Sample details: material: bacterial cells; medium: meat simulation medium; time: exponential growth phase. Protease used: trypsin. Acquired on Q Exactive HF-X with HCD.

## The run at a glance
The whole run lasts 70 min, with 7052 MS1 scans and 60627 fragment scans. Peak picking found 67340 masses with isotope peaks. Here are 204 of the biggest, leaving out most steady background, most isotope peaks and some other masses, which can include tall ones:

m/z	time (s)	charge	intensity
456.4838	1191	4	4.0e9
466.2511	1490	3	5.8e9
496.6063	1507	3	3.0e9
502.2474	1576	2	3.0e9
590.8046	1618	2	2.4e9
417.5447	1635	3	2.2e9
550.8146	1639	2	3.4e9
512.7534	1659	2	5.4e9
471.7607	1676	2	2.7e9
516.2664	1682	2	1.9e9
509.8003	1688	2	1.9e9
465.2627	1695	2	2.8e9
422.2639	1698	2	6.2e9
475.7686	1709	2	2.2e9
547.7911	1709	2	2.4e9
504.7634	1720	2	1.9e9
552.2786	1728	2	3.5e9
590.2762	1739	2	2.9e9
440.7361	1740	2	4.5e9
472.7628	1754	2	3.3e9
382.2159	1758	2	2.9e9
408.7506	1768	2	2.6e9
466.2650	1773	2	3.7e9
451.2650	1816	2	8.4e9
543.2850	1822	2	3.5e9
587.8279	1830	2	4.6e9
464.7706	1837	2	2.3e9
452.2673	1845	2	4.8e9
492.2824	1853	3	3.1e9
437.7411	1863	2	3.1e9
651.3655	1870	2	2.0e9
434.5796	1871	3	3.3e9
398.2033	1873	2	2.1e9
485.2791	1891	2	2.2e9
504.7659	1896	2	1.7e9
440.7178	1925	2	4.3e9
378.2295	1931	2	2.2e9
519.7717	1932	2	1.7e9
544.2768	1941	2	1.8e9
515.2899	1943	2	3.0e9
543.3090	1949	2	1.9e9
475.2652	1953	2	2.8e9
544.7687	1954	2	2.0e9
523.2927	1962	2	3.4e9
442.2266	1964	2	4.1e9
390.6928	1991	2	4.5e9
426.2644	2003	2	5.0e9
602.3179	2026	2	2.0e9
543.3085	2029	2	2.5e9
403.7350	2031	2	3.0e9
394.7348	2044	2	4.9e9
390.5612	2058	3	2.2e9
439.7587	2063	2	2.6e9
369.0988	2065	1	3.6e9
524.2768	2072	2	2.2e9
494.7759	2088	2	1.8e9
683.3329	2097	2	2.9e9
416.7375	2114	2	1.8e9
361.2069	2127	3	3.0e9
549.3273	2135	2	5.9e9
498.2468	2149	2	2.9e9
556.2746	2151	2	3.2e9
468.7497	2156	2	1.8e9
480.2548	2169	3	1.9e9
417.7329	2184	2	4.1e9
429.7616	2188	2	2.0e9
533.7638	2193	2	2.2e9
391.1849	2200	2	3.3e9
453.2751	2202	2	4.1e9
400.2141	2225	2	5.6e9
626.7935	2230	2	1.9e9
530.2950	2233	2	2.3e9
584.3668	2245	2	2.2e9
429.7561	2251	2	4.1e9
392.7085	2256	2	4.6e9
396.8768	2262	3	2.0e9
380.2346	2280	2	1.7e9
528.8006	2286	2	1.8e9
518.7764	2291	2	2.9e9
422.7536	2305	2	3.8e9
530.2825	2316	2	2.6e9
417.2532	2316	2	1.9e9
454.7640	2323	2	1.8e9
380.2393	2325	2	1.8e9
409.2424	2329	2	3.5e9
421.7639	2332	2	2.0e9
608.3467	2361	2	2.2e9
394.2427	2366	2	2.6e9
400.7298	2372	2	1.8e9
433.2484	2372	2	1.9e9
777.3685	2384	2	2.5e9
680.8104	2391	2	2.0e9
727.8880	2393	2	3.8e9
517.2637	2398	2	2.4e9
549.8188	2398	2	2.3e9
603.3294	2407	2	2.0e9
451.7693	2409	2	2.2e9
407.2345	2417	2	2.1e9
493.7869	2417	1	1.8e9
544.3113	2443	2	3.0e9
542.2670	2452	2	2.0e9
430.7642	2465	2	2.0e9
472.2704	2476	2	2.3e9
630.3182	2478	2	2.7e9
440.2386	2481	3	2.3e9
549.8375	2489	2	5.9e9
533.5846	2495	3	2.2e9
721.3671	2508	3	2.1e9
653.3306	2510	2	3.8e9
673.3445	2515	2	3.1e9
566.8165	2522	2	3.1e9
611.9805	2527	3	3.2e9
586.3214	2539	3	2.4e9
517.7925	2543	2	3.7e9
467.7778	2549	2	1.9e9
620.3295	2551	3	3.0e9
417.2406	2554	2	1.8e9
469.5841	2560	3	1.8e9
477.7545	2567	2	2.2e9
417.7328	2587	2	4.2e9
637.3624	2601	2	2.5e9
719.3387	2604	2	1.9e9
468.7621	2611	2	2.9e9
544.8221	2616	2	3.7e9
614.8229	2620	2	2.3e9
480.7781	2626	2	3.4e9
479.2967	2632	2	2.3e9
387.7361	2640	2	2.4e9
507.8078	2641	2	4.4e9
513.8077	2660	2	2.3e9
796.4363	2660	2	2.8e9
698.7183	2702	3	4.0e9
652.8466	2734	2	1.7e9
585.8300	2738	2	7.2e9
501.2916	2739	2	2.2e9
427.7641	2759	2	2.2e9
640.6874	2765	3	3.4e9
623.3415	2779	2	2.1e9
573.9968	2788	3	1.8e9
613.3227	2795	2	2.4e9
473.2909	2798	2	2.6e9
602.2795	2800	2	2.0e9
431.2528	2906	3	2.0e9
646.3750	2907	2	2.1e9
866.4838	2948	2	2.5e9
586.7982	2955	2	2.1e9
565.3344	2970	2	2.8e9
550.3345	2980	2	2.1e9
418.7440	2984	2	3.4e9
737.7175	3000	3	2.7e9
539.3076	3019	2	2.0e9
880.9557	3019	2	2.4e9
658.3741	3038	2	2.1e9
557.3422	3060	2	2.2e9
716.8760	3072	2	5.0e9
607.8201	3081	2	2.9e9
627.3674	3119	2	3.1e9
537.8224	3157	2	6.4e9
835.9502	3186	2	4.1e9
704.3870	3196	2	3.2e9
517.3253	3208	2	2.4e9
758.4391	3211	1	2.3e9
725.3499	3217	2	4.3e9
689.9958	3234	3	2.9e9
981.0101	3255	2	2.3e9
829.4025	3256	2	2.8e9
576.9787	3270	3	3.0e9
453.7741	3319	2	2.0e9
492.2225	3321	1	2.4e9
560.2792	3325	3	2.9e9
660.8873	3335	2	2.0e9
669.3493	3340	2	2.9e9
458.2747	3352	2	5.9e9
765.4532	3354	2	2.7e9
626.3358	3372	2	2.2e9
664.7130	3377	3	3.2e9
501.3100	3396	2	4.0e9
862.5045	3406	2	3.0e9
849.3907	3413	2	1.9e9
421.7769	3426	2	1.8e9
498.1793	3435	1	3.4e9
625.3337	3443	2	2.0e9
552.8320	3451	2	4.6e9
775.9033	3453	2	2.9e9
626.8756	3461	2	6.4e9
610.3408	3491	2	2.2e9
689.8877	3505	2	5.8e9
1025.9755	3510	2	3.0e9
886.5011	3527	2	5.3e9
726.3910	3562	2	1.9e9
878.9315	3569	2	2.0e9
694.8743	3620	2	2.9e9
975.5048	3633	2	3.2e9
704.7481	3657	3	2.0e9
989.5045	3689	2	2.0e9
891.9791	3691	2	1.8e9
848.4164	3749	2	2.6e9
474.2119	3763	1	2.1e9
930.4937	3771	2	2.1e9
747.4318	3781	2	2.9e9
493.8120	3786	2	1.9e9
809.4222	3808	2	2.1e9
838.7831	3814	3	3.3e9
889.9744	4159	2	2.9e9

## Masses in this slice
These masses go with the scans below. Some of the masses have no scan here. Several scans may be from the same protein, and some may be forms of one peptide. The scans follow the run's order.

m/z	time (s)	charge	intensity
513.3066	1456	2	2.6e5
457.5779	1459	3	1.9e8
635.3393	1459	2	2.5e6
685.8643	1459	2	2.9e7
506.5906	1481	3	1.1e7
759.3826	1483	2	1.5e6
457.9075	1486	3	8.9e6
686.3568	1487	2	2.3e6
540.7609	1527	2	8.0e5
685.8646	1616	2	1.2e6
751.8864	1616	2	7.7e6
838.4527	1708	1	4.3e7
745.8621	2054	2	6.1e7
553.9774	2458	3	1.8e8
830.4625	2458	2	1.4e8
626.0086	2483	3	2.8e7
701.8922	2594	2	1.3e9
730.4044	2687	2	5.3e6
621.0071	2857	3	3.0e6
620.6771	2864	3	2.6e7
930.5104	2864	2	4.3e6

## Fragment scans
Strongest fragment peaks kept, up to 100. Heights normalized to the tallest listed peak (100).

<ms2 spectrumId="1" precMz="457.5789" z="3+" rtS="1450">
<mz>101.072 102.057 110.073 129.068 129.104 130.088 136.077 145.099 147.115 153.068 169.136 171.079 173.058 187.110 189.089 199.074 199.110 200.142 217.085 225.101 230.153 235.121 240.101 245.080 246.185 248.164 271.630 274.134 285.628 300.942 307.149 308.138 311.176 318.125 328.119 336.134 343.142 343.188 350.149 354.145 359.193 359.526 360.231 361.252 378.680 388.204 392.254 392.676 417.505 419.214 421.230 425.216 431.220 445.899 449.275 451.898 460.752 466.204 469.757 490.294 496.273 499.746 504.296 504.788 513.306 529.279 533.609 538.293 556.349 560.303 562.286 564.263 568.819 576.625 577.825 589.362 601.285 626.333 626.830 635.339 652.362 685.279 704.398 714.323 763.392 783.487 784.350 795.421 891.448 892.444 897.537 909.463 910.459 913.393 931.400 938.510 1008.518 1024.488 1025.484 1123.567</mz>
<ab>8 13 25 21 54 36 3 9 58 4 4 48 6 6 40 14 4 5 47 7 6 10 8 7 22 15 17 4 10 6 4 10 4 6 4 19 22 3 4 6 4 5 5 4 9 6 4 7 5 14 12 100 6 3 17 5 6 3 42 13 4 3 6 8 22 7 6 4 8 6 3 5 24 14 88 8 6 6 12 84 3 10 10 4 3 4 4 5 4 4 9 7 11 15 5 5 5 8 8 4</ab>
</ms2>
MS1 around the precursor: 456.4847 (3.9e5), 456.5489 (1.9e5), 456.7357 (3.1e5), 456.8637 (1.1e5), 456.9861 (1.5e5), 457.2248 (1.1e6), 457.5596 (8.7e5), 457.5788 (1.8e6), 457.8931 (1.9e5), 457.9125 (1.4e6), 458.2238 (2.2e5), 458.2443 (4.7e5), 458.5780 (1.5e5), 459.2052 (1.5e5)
Top candidate: TDEQNARPVNVK (99%)
Assignments:
immonium Q 101.072
immonium E 102.057
y1-H2O 129.104
y1-NH3 130.088
y1 147.115
a2 189.089
b2-H2O 199.074
b2 217.085
y4 2+ 230.153
y2 246.185
internal-PVN 311.176
b3-H2O 328.119
y3 360.231
y7 2+ 392.254
y8 2+ 449.275
p-NH3 3+ 451.898
y9-NH3 2+ 504.788
y9 2+ 513.306
y5 556.349
y10-H2O 2+ 568.819
y10 2+ 577.825
y11-H2O 2+ 626.333
y11-NH3 2+ 626.830
y11 2+ 635.339
y7 783.487
y8 897.537

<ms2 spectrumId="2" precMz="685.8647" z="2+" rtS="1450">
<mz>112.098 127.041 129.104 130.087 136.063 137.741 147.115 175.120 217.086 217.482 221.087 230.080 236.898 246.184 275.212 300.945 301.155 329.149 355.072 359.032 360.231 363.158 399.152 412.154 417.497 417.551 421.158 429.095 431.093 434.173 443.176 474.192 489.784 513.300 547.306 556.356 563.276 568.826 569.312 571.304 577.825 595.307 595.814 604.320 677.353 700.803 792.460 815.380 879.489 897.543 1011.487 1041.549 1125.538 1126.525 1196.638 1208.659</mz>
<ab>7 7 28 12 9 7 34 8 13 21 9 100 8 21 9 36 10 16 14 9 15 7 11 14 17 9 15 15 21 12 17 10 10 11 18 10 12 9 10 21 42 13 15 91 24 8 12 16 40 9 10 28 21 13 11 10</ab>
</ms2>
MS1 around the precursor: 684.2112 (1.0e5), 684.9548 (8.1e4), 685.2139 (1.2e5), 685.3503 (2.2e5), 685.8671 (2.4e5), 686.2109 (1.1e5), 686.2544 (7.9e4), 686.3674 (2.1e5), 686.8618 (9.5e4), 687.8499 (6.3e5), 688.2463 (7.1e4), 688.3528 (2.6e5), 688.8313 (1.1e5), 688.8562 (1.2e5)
The same neutral mass as scan 1, at another charge and at about the same time. Recurring here: scan 1's b2, y1, y2, y3, y5, y8, y9 2+ and y10 2+.
Top candidate: TDEQNARPVNVK (99%)
Assignments:
y1-H2O 129.104
y1-NH3 130.087
y1 147.115
b2 217.086
y2 246.184
y3 360.231
b4 474.192
y9 2+ 513.300
y5 556.356
b10 2+ 563.276
y10-H2O 2+ 568.826
y10-NH3 2+ 569.312
y10 2+ 577.825
p-NH3 2+ 677.353
b7 815.380
y8 897.543
b9 1011.487
b10 1125.538

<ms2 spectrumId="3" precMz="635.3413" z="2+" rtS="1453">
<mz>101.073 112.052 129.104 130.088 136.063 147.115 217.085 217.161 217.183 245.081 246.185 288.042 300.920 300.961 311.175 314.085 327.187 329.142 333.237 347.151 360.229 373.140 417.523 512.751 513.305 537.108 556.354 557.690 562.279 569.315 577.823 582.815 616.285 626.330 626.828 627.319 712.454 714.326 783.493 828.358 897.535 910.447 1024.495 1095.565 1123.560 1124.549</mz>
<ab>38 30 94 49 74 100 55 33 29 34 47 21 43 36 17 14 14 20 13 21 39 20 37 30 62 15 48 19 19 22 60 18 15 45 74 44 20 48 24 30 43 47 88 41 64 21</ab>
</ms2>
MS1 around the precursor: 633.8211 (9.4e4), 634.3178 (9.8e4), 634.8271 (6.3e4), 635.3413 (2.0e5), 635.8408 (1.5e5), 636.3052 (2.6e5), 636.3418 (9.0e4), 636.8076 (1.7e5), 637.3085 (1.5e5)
Relative to scan 2, this peptide measures about 101.05 Da lighter. The two peak together, so the shorter may have broken off the longer in the ion source. The peaks in common include that scan's y1, y2, y3, y5, y8, y9 2+ and y10 2+. Shifted by that mass, divided by the ion's charge: scan 2's b4 to 373.140 (b3 here), b7 to 714.326 (b6 here), b9 to 910.447 (b8 here), b10 to 1024.495 (b9 here), b10 2+ to 512.751 (b9 2+ here).
Top candidate: DEQNARPVNVK (99%)
Assignments:
immonium Q 101.073
y1-H2O 129.104
y1-NH3 130.088
y1 147.115
a2 217.085
b2 245.081
y2 246.185
internal-PVN 311.175
y3 360.229
b3 373.140
b9 2+ 512.751
y9 2+ 513.305
y5 556.354
b10 2+ 562.279
y10-NH3 2+ 569.315
y10 2+ 577.823
p-H2O 2+ 626.330
p-NH3 2+ 626.828
y6 712.454
b6 714.326
y7 783.493
y8 897.535
b8 910.447
b9 1024.495
a10 1095.565
b10 1123.560

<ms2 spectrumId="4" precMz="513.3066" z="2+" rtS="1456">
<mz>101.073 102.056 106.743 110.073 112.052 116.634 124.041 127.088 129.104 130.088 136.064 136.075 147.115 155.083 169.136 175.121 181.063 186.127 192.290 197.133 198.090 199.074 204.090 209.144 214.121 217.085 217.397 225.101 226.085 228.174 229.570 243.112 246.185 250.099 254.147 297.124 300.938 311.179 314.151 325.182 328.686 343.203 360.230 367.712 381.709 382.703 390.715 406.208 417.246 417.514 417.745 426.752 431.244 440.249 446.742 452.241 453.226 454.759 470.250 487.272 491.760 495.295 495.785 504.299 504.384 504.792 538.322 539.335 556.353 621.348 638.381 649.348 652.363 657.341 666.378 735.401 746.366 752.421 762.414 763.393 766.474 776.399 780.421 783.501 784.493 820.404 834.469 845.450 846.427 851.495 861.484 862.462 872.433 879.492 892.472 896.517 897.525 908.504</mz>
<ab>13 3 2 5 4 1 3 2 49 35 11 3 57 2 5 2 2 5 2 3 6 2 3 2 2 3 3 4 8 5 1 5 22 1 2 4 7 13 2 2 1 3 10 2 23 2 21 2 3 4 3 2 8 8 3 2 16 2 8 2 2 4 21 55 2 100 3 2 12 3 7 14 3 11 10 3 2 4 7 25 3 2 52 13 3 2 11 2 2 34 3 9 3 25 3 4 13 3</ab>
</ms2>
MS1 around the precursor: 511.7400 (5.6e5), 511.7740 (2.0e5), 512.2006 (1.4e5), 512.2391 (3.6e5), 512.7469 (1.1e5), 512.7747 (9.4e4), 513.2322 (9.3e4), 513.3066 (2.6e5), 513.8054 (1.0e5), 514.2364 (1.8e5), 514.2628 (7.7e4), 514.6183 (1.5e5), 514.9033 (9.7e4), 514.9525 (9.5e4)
Relative to scan 3, the neutral mass is about 244.07 Da lighter. The peaks in common include scan 3's y1, y2, y3, y5 and y7. Shifted by that mass, divided by the ion's charge: that scan's b6 to 470.250 (b4 here), b8 to 666.378 (b6 here), b9 to 780.421 (b7 here), b9 2+ to 390.715 (b7 2+ here), b10 to 879.492 (b8 here).
Top candidate: QNARPVNVK (90%)
Assignments:
a1 101.073
y1-H2O 129.104
y1-NH3 130.088
y1 147.115
internal-PV-CO 169.136
internal-VN-CO 186.127
internal-PV 197.133
internal-VN 214.121
b2-H2O 225.101
b2-NH3 226.085
y2-H2O 228.174
b2 243.112
y2 246.185
b3-NH3 297.124
b3 314.151
b6-NH3 2+ 325.182
y3-NH3 343.203
y3 360.230
b7-H2O 2+ 381.709
b7 2+ 390.715
b8-H2O 2+ 431.244
b8 2+ 440.249
b4-H2O 452.241
b4-NH3 453.226
b4 470.250
p-H2O 2+ 504.299
p-NH3 2+ 504.792
y5 556.353
a6 638.381
b6-NH3 649.348
b6 666.378
b7-H2O 762.414
b7-NH3 763.393
y7-NH3 766.474
b7 780.421
y7 783.501
a8 851.495
b8-H2O 861.484
b8-NH3 862.462
b8 879.492

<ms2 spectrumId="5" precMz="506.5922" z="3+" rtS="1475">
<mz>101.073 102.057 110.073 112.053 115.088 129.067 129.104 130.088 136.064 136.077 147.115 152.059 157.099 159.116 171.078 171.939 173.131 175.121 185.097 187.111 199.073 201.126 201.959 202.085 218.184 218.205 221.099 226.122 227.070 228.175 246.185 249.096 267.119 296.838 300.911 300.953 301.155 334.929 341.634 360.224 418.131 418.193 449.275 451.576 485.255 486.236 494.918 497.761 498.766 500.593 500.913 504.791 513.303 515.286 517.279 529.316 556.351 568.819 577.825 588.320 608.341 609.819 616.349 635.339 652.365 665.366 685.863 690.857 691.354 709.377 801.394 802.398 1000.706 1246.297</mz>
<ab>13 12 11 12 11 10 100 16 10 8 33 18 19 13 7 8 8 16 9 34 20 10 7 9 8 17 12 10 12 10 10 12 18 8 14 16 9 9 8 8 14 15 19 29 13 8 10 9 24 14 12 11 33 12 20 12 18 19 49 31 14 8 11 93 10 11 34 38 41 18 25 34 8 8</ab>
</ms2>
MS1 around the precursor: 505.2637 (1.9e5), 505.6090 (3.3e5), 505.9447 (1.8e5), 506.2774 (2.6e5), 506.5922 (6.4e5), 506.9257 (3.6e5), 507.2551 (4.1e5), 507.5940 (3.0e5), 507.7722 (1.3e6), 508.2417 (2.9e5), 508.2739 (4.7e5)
Compared with scan 1, the neutral mass is about 147.04 Da heavier. Recurring here: that scan's y1, y2, y3, y5, y8 2+, y9 2+, y10 2+ and y11 2+.
Top candidate: M[Oxidation]TDEQNARPVNVK (99%)
Assignments:
immonium Q 101.073
immonium E 102.057
y1-H2O 129.104
y1-NH3 130.088
y1 147.115
a2 221.099
y2-H2O 228.175
y2 246.185
b2 249.096
y3 360.224
y8 2+ 449.275
p-CH4SO 3+ 485.255
p-NH3 3+ 500.913
y9-NH3 2+ 504.791
y9 2+ 513.303
y5 556.351
y10-H2O 2+ 568.819
y10 2+ 577.825
y11 2+ 635.339
y12 2+ 685.863

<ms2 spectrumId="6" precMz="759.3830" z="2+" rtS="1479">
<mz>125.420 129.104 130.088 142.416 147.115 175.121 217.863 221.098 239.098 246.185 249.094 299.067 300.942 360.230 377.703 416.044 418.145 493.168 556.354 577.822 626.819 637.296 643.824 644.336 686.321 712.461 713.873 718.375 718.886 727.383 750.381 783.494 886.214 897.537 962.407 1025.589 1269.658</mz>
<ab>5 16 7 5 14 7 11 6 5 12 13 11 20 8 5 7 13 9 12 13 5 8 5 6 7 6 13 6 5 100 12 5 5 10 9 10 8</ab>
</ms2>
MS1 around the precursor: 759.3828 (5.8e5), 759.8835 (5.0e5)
Same neutral mass as scan 5, at another charge and at about the same time. Recurring here: that scan's b2, y1, y2, y3, y5 and y10 2+.
Top candidate: M[Oxidation]TDEQNARPVNVK (99%)
Assignments:
y1-H2O 129.104
y1-NH3 130.088
y1 147.115
a2 221.098
y2 246.185
b2 249.094
y3 360.230
b4 493.168
y5 556.354
y10 2+ 577.822
y11-NH3 2+ 626.819
b12 2+ 686.321
y6 712.461
p-CH4SO 2+ 727.383
p-H2O 2+ 750.381
y7 783.494
y8 897.537
b8 962.407
y9 1025.589
y11 1269.658

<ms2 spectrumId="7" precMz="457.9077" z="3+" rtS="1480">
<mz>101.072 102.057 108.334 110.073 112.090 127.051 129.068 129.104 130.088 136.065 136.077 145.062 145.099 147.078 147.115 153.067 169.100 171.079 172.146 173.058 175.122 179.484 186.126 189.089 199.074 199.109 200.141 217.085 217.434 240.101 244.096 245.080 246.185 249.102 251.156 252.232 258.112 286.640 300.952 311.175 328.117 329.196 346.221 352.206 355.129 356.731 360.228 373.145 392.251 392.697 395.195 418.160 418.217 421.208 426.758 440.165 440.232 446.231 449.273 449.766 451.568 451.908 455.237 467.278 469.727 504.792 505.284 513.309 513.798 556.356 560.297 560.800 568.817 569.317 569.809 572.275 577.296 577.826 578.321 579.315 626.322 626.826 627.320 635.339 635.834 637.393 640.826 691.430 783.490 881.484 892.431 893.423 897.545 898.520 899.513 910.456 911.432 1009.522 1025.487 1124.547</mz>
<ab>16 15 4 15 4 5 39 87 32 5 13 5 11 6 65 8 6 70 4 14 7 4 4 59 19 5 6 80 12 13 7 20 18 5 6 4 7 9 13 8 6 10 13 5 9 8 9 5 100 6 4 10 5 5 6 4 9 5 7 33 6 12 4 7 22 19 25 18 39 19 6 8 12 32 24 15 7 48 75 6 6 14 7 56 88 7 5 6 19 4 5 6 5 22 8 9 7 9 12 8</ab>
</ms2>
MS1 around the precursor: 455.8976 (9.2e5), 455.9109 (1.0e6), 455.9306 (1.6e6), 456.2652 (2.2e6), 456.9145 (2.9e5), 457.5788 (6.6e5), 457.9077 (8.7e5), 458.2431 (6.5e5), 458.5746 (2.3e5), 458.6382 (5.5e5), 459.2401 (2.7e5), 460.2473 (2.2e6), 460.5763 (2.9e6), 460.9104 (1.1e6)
Relative to scan 1, this peptide measures about 0.99 Da heavier. Recurring here: that scan's b2, y1, y2, y3, y5, y7 and y7 2+. Shifted by that mass, divided by the ion's charge: that scan's y8 to 898.520, y8 2+ to 449.766, y9 2+ to 513.798, y10 2+ to 578.321, y11 2+ to 635.834.
Top candidate: TDEQN[Deamidated]ARPVNVK (98%)
Assignments:
immonium Q 101.072
immonium E 102.057
y1-H2O 129.104
y1-NH3 130.088
y1 147.115
a2 189.089
b2-H2O 199.074
b2 217.085
internal-EQ-H2O 240.101
internal-QN[Deamidated] 244.096
internal-DE 245.080
y2 246.185
internal-EQ 258.112
internal-PVN 311.175
b3-H2O 328.117
y6 2+ 356.731
y3 360.228
y7 2+ 392.251
internal-N[Deamidated]ARP 440.232
y8 2+ 449.766
p-H2O 3+ 451.908
internal-RPVN 467.278
y9-NH3 2+ 505.284
y9 2+ 513.798
y5 556.356
y10-H2O 2+ 569.317
y10-NH3 2+ 569.809
y10 2+ 578.321
y11-H2O 2+ 626.826
y11-NH3 2+ 627.320
y11 2+ 635.834
y7 783.490
y8-NH3 881.484
y8 898.520

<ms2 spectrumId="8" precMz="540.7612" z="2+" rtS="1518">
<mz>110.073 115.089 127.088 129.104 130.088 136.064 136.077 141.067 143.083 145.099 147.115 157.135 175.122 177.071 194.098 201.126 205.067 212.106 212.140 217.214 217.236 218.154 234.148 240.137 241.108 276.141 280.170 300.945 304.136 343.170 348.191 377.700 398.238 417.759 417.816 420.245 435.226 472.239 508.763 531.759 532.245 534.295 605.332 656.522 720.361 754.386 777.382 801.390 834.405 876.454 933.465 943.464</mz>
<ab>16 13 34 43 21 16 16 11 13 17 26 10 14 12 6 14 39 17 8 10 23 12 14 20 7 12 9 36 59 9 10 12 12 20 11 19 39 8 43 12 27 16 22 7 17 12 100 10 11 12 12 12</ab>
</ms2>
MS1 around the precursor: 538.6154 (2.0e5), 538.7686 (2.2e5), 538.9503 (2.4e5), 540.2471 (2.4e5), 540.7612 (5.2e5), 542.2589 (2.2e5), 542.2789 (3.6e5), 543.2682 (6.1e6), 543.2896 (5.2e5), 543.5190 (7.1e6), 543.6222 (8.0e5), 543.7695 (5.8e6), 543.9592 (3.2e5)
Top candidate: M[Oxidation]GVGDAVSNSK (99%)
Assignments:
y1-H2O 129.104
y1-NH3 130.088
b2-CH4SO 141.067
y1 147.115
a2 177.071
b2 205.067
y2 234.148
b3-CH4SO 240.137
a3 276.141
b3 304.136
y3 348.191
y4 435.226
p-CH4SO 2+ 508.763
p-H2O 2+ 531.759
p-NH3 2+ 532.245
y5 534.295
y6 605.332
y7 720.361
y8 777.382
y9 876.454

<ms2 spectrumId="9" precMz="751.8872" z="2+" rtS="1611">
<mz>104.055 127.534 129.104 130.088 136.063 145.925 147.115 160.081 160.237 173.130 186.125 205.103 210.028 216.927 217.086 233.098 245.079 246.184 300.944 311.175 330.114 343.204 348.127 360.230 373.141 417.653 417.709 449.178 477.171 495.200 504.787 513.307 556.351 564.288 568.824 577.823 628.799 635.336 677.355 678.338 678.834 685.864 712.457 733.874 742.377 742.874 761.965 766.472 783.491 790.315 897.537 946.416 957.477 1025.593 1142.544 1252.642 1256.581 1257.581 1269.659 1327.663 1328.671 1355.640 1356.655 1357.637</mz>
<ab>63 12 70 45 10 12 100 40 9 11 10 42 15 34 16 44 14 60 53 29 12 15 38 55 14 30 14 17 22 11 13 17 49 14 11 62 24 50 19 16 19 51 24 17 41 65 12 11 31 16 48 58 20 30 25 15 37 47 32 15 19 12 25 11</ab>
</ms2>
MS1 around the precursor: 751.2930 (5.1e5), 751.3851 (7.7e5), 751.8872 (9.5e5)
Top candidate: MTDEQNARPVNVK selected as M+1 (99%)
Assignments:
immonium M 104.055
y1-H2O 129.104
y1-NH3 130.088
y1 147.115
a2 205.103
internal-TD 217.086
b2 233.098
internal-DE 245.079
y2 246.184
internal-PVN 311.175
b3-H2O 330.114
y3-NH3 343.204
b3 348.127
y3 360.230
internal-DEQ 373.141
a4 449.178
b4 477.171
y9-NH3 2+ 504.787
y9 2+ 513.307
y5 556.351
y10-H2O 2+ 568.824
y10 2+ 577.823
b11 2+ 628.799
y11 2+ 635.336
y12-NH3 2+ 677.355
b12 2+ 678.338
b12 2+ 13C 678.834
y12 2+ 685.864
y6 712.457
p-H2O 2+ 742.377
p-NH3 2+ 742.874
y7-NH3 766.472
y7 783.491
b7 790.315
y8 897.537
b8 946.416
y9 1025.593
b10 1142.544
y11-NH3 1252.642
b11 1256.581
b11 13C 1257.581
y11 1269.659
a12 1327.663
a12 13C 1328.671
b12 1355.640
b12 13C 1356.655

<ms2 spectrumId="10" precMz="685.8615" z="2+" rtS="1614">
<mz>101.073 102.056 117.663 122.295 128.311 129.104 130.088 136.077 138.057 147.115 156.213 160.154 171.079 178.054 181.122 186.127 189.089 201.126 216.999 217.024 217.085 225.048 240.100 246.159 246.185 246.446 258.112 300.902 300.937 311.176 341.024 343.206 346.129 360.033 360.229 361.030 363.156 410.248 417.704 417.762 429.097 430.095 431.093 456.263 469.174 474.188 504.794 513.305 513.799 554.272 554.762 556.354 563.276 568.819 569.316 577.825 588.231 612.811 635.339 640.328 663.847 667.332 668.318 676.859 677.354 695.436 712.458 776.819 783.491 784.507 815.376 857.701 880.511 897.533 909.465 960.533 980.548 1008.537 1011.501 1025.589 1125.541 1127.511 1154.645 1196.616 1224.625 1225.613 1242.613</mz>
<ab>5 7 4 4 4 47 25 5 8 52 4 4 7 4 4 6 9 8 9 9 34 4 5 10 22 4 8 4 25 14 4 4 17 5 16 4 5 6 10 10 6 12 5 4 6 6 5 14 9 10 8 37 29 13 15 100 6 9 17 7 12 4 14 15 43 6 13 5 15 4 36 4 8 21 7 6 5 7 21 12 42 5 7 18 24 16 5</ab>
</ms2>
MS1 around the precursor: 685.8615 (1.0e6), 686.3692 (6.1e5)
Same precursor as scan 2, but 3 min later. Recurring here: that scan's b10 2+, y1, y2, y3, y5, y8, y9 2+ and y10 2+.
Top candidate: TDEQNARPVNVK (99%)
Assignments:
immonium Q 101.073
immonium E 102.056
y1-H2O 129.104
y1-NH3 130.088
y1 147.115
a2 189.089
b2 217.085
internal-EQ-H2O 240.100
y2 246.185
internal-EQ 258.112
internal-PVN 311.176
y3-NH3 343.206
b3 346.129
y3 360.229
internal-PVNV 410.248
b4 474.188
y9-NH3 2+ 504.794
y9 2+ 513.305
b10-H2O 2+ 554.272
b10-NH3 2+ 554.762
y5 556.354
b10 2+ 563.276
y10-H2O 2+ 568.819
y10-NH3 2+ 569.316
y10 2+ 577.825
b5 588.231
b11 2+ 612.811
y11 2+ 635.339
p-H2O 2+ 676.859
p-NH3 2+ 677.354
y6-NH3 695.436
y6 712.458
y7 783.491
b7 815.376
y8-NH3 880.511
y8 897.533
b9 1011.501
y9 1025.589
b10 1125.541
y10 1154.645
a11 1196.616
b11 1224.625

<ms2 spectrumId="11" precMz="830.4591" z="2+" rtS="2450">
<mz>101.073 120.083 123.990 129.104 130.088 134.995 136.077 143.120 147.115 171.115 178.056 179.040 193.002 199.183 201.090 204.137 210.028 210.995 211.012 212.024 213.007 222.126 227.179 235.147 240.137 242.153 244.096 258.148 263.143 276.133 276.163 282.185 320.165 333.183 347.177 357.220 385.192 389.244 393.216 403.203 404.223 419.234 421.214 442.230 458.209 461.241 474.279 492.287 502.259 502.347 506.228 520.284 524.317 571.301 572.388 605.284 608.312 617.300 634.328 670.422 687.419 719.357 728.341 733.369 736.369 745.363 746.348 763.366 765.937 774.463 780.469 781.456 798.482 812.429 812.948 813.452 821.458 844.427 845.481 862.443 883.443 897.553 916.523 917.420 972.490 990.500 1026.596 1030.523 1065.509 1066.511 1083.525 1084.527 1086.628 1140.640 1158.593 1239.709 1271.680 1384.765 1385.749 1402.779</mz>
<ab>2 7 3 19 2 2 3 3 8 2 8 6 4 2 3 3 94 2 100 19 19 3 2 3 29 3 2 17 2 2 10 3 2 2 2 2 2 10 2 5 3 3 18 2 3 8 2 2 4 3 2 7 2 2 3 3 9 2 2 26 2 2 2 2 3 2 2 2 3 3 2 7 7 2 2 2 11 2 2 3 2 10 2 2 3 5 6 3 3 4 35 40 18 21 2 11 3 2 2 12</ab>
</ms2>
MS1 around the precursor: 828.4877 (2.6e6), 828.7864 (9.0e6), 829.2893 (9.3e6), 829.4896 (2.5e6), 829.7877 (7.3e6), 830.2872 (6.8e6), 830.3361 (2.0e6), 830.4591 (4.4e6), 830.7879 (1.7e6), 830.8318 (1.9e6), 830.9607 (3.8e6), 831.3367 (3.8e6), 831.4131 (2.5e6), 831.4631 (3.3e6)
Top candidate: EKYVNEVQPALIEK (99%)
Assignments:
immonium Q 101.073
y1-H2O 129.104
y1-NH3 130.088
immonium Y 136.077
y1 147.115
b2-H2O 240.137
b2 258.148
internal-PAL 282.185
y3 389.244
a3 393.216
b3-H2O 403.203
b3 421.214
a4 492.287
internal-YVNE 506.228
b4 520.284
internal-PALIE 524.317
b5-NH3 617.300
b5 634.328
y6 670.422
b6-H2O 745.363
b6-NH3 746.348
b6 763.366
y13 2+ 765.937
y7-H2O 780.469
y7-NH3 781.456
y7 798.482
p-H2O 2+ 821.458
b7-H2O 844.427
b7 862.443
y8 897.553
b8-H2O 972.490
b8 990.500
y9 1026.596
y10 1140.640
b10 1158.593
y11 1239.709
b11 1271.680
b12 1384.765
y12-NH3 1385.749
y12 1402.779

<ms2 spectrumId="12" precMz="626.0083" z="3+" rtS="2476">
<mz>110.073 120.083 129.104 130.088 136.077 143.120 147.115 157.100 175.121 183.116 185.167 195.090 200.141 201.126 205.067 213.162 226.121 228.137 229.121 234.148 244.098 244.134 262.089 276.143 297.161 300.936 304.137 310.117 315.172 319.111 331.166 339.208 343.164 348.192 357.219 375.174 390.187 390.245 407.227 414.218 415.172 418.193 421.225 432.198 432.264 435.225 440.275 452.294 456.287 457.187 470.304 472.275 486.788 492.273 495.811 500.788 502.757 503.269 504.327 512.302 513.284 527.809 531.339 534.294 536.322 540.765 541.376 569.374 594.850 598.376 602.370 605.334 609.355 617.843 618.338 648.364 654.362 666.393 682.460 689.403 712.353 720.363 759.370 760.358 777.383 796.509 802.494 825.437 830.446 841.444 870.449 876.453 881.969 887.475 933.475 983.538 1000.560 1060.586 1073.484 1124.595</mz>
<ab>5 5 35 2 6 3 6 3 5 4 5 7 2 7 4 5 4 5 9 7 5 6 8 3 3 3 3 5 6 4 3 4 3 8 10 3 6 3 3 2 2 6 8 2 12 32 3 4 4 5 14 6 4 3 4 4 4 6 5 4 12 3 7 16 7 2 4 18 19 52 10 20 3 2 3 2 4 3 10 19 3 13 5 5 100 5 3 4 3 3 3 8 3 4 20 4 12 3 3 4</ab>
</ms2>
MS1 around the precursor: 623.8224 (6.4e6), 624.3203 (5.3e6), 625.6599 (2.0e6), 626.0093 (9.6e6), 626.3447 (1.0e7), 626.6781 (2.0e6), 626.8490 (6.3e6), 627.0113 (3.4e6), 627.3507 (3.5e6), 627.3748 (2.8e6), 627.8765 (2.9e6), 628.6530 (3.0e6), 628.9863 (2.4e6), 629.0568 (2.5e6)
Relative to scan 8, the neutral mass is about 795.50 Da heavier. The peaks in common include that scan's y2, y3, y4, y5, y6, y7, y8 and y9. Moved by the same mass: that scan's b2 to 1000.560 (b9 here).
Top candidate: IDKIVLNM[Oxidation]GVGDAVSNSK (99%)
Assignments:
y1-H2O 129.104
y1-NH3 130.088
y1 147.115
internal-GV 157.100
internal-IV-CO 185.167
internal-LN-CO 200.141
a2 201.126
internal-M[Oxidation]G 205.067
internal-IV 213.162
internal-LN 228.137
b2 229.121
y2 234.148
internal-GDA 244.098
internal-DK 244.134
internal-NM[Oxidation] 262.089
internal-M[Oxidation]GV 304.137
internal-NM[Oxidation]G 319.111
y3-NH3 331.166
b3-H2O 339.208
internal-VGDA 343.164
y3 348.192
b3 357.219
internal-LNM[Oxidation] 375.174
b7-NH3 2+ 390.245
internal-LNM[Oxidation]G 432.198
y4 435.225
b4-H2O 452.294
internal-DKIV 456.287
b4 470.304
b8 2+ 472.275
b9-NH3 2+ 492.273
b9 2+ 500.788
y5 534.294
y11 2+ 540.765
a5 541.376
b5 569.374
y6 605.334
b6 682.460
y7 720.363
y8-H2O 759.370
y8-NH3 760.358
y8 777.383
b7 796.509
y9 876.453
y17 2+ 881.969
y10 933.475
b9-NH3 983.538
b9 1000.560

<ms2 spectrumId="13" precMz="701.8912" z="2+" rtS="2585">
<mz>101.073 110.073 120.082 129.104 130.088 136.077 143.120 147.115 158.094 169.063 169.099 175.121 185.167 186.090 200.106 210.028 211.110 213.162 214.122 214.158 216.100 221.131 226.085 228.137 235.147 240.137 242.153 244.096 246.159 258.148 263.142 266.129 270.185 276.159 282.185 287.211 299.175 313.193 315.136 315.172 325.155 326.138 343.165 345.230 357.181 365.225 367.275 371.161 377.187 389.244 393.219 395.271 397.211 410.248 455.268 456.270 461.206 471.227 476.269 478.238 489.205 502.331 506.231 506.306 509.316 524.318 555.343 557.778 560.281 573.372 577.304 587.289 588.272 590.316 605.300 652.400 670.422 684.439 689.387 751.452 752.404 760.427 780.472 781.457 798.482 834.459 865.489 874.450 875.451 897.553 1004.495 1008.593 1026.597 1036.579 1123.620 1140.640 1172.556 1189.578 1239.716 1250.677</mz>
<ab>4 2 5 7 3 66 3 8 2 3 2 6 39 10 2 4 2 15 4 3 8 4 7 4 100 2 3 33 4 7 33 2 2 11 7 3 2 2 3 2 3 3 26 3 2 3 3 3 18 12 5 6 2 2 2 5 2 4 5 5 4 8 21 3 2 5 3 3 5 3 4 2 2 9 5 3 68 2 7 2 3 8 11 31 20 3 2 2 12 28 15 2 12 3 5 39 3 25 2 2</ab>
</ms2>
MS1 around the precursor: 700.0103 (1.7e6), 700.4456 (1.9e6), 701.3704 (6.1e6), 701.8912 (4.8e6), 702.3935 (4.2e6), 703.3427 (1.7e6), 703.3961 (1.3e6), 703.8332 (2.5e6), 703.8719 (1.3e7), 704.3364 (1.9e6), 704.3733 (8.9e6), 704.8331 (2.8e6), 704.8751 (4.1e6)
Against scan 11, this peptide measures about 257.14 Da lighter. The peaks in common include that scan's y1, y3, y6, y7, y8, y9, y10 and y11. Shifted by that mass: scan 11's b4 to 263.142 (b2 here), b5 to 377.187 (b3 here), b6 to 506.231 (b4 here), b7 to 605.300 (b5 here).
Top candidate: YVNEVQPALIEK (99%)
Assignments:
immonium Q 101.073
y1-H2O 129.104
y1-NH3 130.088
immonium Y 136.077
y1 147.115
internal-PA 169.099
internal-VN 214.122
internal-NE-CO 216.100
internal-NE-H2O 226.085
internal-VQ 228.137
a2 235.147
internal-NE 244.096
y2-H2O 258.148
b2 263.142
y2 276.159
internal-PAL 282.185
internal-VNE-H2O 325.155
internal-VNE 343.165
internal-EVQ 357.181
b3 377.187
y3 389.244
internal-PALI 395.271
internal-QPAL 410.248
internal-NEVQ 471.227
a4 478.238
b4-NH3 489.205
y4 502.331
b4 506.231
internal-PALIE 524.318
y5 573.372
a5 577.304
b5-H2O 587.289
b5-NH3 588.272
b5 605.300
y6 670.422
y7-H2O 780.472
y7-NH3 781.457
y7 798.482
y8 897.553
y9-H2O 1008.593
y9 1026.597
y10-NH3 1123.620
y10 1140.640
y11 1239.716
Further peaks fit a co-eluting peptide: VIGQEDAVNMVAR [z=2] - y1 175.121, b2 213.162, y2 246.159, b3 270.185, y3 345.230, y4 476.269, y5 590.316, y6 689.387, y7 760.427, y8 875.451, y9 1004.495, y11 1189.578

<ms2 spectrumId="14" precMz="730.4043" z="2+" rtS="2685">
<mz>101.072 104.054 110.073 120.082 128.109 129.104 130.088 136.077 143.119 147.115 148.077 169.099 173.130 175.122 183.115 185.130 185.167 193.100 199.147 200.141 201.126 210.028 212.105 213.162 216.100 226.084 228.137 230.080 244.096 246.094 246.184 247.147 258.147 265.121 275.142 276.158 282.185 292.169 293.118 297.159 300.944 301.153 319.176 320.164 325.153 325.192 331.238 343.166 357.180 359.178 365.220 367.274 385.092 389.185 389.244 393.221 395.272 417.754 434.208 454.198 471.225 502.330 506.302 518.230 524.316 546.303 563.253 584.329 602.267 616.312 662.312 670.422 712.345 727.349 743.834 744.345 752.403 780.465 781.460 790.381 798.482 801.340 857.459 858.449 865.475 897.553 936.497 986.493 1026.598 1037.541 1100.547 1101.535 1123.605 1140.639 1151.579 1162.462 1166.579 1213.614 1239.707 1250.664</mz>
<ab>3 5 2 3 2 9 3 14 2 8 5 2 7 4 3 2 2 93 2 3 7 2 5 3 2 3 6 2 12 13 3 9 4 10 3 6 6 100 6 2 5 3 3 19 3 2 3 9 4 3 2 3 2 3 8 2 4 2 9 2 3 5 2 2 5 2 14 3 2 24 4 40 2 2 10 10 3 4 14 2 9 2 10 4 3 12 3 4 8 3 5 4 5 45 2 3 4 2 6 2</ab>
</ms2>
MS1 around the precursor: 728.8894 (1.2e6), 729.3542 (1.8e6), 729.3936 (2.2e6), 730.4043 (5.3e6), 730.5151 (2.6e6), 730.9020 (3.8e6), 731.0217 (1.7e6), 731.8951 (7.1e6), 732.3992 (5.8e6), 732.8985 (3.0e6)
Relative to scan 13, the neutral mass is about 57.03 Da heavier. Shared peaks include that scan's y3, y4, y6, y7, y8, y9, y10 and y11. Shifted by that mass: scan 13's b2 to 320.164, b3 to 434.208, b4 to 563.253.
Top candidate: [Carbamidomethyl]-YVNEVQPALIEK (85%)
Assignments:
immonium Q 101.072
y1-H2O 129.104
y1-NH3 130.088
immonium Y 136.077
y1 147.115
internal-PA 169.099
internal-AL 185.130
a1 193.100
internal-VQ-CO 200.141
internal-NE-CO 216.100
internal-NE-H2O 226.084
internal-VQ 228.137
internal-NE 244.096
y2-H2O 258.147
y2 276.158
internal-PAL 282.185
a2 292.169
internal-QPA 297.159
b2 320.164
internal-VNE-H2O 325.153
internal-VQP 325.192
internal-VNE 343.166
internal-EVQ 357.180
y3 389.244
internal-PALI 395.272
b3 434.208
internal-NEVQ 471.225
y4 502.330
internal-PALIE 524.316
b4 563.253
y6 670.422
y7-H2O 780.465
y7-NH3 781.460
b6 790.381
y7 798.482
y8 897.553
y9 1026.598
y10-NH3 1123.605
y10 1140.639
y11 1239.707

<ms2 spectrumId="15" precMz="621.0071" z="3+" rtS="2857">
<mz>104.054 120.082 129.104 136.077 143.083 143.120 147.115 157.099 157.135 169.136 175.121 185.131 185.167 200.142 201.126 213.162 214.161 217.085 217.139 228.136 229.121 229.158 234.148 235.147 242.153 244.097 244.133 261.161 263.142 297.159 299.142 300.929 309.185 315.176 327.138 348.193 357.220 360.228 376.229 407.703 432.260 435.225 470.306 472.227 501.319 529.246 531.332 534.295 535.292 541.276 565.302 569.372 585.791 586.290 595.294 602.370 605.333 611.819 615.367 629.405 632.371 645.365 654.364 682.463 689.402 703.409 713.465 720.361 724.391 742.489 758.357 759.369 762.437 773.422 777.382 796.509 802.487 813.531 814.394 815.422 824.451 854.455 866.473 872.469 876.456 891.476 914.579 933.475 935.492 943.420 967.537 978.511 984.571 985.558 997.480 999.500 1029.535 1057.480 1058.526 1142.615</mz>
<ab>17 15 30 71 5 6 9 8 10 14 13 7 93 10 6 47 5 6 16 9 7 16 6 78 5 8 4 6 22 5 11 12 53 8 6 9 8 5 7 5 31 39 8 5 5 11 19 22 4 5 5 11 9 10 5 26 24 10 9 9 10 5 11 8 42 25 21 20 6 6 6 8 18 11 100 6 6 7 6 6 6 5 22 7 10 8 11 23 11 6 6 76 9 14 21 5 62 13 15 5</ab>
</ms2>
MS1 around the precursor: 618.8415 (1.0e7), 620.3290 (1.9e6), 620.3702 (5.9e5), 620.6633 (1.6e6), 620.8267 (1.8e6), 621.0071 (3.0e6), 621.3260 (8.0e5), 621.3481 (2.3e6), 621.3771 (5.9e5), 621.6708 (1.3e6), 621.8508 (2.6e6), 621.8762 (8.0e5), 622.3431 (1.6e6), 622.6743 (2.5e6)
Top candidate: IDKIVLNMGVGDAVSNSK selected as M+1 (70%); alternatively IDKIVLN[Deamidated]MGVGDAVSNSK (15%)
The 1 Da shift has two readings: isotope or deamidation.
Assignments (best match):
immonium M 104.054
y1-H2O 129.104
y1 147.115
a2 201.126
b2 229.121
y2 234.148
internal-GDA 244.097
y3 348.193
b3 357.220
y4 435.225
b4 470.306
y5 534.295
b5 569.372
y6 605.333
b6 682.463
y7 720.361
y8-H2O 759.369
y8 777.382
b7 796.509
y9 876.456
y10 933.475
b9-NH3 967.537
b9 984.571

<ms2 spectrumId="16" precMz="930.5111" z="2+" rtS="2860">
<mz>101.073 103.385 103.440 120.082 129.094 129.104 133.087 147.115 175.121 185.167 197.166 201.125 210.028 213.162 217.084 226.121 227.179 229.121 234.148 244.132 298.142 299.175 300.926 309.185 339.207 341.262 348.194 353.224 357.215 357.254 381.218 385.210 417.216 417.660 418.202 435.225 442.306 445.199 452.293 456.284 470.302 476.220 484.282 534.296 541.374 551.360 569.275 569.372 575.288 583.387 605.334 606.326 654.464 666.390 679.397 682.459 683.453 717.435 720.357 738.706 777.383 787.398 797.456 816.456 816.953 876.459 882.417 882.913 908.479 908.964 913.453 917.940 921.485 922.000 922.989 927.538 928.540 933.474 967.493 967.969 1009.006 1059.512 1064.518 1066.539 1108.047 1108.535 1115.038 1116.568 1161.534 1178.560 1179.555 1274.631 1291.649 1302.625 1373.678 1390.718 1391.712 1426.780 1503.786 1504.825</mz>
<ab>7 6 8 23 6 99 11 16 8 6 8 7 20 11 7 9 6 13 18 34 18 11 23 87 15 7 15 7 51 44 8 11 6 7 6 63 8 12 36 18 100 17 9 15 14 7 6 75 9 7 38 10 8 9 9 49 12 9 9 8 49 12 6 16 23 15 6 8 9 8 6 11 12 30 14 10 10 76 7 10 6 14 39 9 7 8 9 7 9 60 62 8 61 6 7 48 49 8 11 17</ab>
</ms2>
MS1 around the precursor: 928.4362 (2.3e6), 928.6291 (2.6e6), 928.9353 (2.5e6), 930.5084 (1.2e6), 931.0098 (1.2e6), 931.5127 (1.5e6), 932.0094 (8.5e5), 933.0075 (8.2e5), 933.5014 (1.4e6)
Relative to scan 12, the neutral mass is about 16.00 Da lighter. Shared peaks include that scan's y3, y4, y5, y6, y7, y8, y9 and y10.
Top candidate: IDKIVLNMGVGDAVSNSK (99%)
Assignments:
y1-H2O 129.104
y1 147.115
internal-IV-CO 185.167
a2 201.125
internal-IV 213.162
b2 229.121
y2 234.148
internal-DK 244.132
b3-H2O 339.207
y3 348.194
b3 357.215
y4-H2O 417.216
y4-NH3 418.202
y4 435.225
a4 442.306
b4-H2O 452.293
internal-DKIV 456.284
b4 470.302
y5 534.296
a5 541.374
b5-H2O 551.360
b5 569.372
y6 605.334
a6 654.464
b6 682.459
y7 720.357
y8 777.383
y16 2+ 816.456
y16 2+ 13C 816.953
y9 876.459
p-NH3 2+ 922.000
b8 927.538
b8 13C 928.540
y10 933.474
y11 1064.518
y12-NH3 1161.534
y12 1178.560
y12 13C 1179.555
y13-NH3 1274.631
y13 1291.649
y14-NH3 1373.678
y14 1390.718
y14 13C 1391.712

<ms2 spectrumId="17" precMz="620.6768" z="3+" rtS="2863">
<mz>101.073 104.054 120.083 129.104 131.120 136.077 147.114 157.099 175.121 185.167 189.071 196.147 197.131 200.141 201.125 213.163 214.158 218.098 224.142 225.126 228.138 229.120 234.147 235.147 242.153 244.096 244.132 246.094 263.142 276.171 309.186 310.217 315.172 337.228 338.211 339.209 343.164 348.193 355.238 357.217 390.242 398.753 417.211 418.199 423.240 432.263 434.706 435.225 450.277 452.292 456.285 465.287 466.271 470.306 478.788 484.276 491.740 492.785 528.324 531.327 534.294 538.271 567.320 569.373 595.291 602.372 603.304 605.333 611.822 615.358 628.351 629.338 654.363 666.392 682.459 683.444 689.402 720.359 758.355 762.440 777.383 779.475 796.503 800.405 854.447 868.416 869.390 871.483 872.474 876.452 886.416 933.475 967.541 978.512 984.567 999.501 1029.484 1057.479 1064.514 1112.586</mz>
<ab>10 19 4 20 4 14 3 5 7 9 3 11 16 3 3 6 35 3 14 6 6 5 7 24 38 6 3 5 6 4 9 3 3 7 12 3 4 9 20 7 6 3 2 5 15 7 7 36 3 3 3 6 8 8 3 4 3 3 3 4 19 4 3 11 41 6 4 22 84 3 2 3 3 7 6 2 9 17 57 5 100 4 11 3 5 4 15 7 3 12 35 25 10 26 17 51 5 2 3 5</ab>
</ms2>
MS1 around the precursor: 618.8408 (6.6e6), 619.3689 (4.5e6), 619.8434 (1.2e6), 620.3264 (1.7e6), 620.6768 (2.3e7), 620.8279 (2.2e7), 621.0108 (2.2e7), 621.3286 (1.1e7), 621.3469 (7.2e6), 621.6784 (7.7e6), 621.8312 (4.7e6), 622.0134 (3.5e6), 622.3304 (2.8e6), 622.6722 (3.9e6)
The same neutral mass as scan 16, in a different charge state and at about the same time. Shared peaks include that scan's y4, y5, y6, y7, y8, y9, y10 and y11.
Top candidate: IDKIVLNMGVGDAVSNSK (99%)
Assignments:
immonium M 104.054
y1-H2O 129.104
y1 147.114
a2 201.125
b2 229.120
y2 234.147
internal-GDA 244.096
b3-H2O 339.209
internal-VGDA 343.164
y3 348.193
b3 357.217
b7-NH3 2+ 390.242
b7 2+ 398.753
y4-H2O 417.211
y4-NH3 418.199
y4 435.225
b4-H2O 452.292
internal-DKIV 456.285
b4 470.306
b9-NH3 2+ 484.276
b9 2+ 492.785
y5 534.294
b5 569.373
y6 605.333
b12 2+ 628.351
b6 682.459
y7 720.359
y8 777.383
b7-NH3 779.475
b7 796.503
y9 876.452
y10 933.475
b9-NH3 967.541
b9 984.567
y11 1064.514
Further peaks fit a co-eluting peptide: QLLQYGDFTR [z=2] - y1 175.121, b2 242.153, y2 276.171, b3 355.238, y3 423.240, y4 538.271, y5 595.291, y6 758.355, y7 886.416, y8 999.501, y9 1112.586

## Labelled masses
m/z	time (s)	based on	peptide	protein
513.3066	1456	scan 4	QNARPVNVK	DUF4044 domain-containing protein (A0AB35FYA8)
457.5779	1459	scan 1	TDEQNARPVNVK	DUF4044 domain-containing protein (A0AB35FYA8)
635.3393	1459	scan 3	DEQNARPVNVK	DUF4044 domain-containing protein (A0AB35FYA8)
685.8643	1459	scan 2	TDEQNARPVNVK	DUF4044 domain-containing protein (A0AB35FYA8)
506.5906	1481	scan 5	M[Oxidation]TDEQNARPVNVK	DUF4044 domain-containing protein (A0AB35FYA8)
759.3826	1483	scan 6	M[Oxidation]TDEQNARPVNVK	DUF4044 domain-containing protein (A0AB35FYA8)
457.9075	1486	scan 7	TDEQN[Deamidated]ARPVNVK	DUF4044 domain-containing protein (A0AB35FYA8)
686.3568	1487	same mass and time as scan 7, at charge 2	TDEQN[Deamidated]ARPVNVK	DUF4044 domain-containing protein (A0AB35FYA8)
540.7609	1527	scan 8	M[Oxidation]GVGDAVSNSK	rplE
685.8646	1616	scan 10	TDEQNARPVNVK	DUF4044 domain-containing protein (A0AB35FYA8)
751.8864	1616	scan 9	MTDEQNARPVNVK selected as M+1	DUF4044 domain-containing protein (A0AB35FYA8)
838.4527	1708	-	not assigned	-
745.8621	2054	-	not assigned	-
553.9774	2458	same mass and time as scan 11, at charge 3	EKYVNEVQPALIEK	rplE
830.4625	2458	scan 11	EKYVNEVQPALIEK	rplE
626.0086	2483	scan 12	IDKIVLNM[Oxidation]GVGDAVSNSK	rplE
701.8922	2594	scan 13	YVNEVQPALIEK	rplE
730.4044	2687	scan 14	[Carbamidomethyl]-YVNEVQPALIEK	rplE
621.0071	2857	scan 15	IDKIVLNMGVGDAVSNSK selected as M+1 (uncertain)	rplE
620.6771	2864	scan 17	IDKIVLNMGVGDAVSNSK	rplE
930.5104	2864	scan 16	IDKIVLNMGVGDAVSNSK	rplE

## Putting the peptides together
- Scans 1, 2, 3, 4, 5, 6, 7, 9 and 10: 4 peptides of DUF4044 domain-containing protein (KII88_03825, A0AB35FYA8). These scans cover residues 1-13 of its 68 residues.
- Scans 8, 11, 12, 13, 14, 15, 16 and 17: 4 peptides of Large ribosomal subunit protein uL5 (rplE, A0AB35G0G1). These scans cover residues 7-20 and 32-49 of its 180 residues.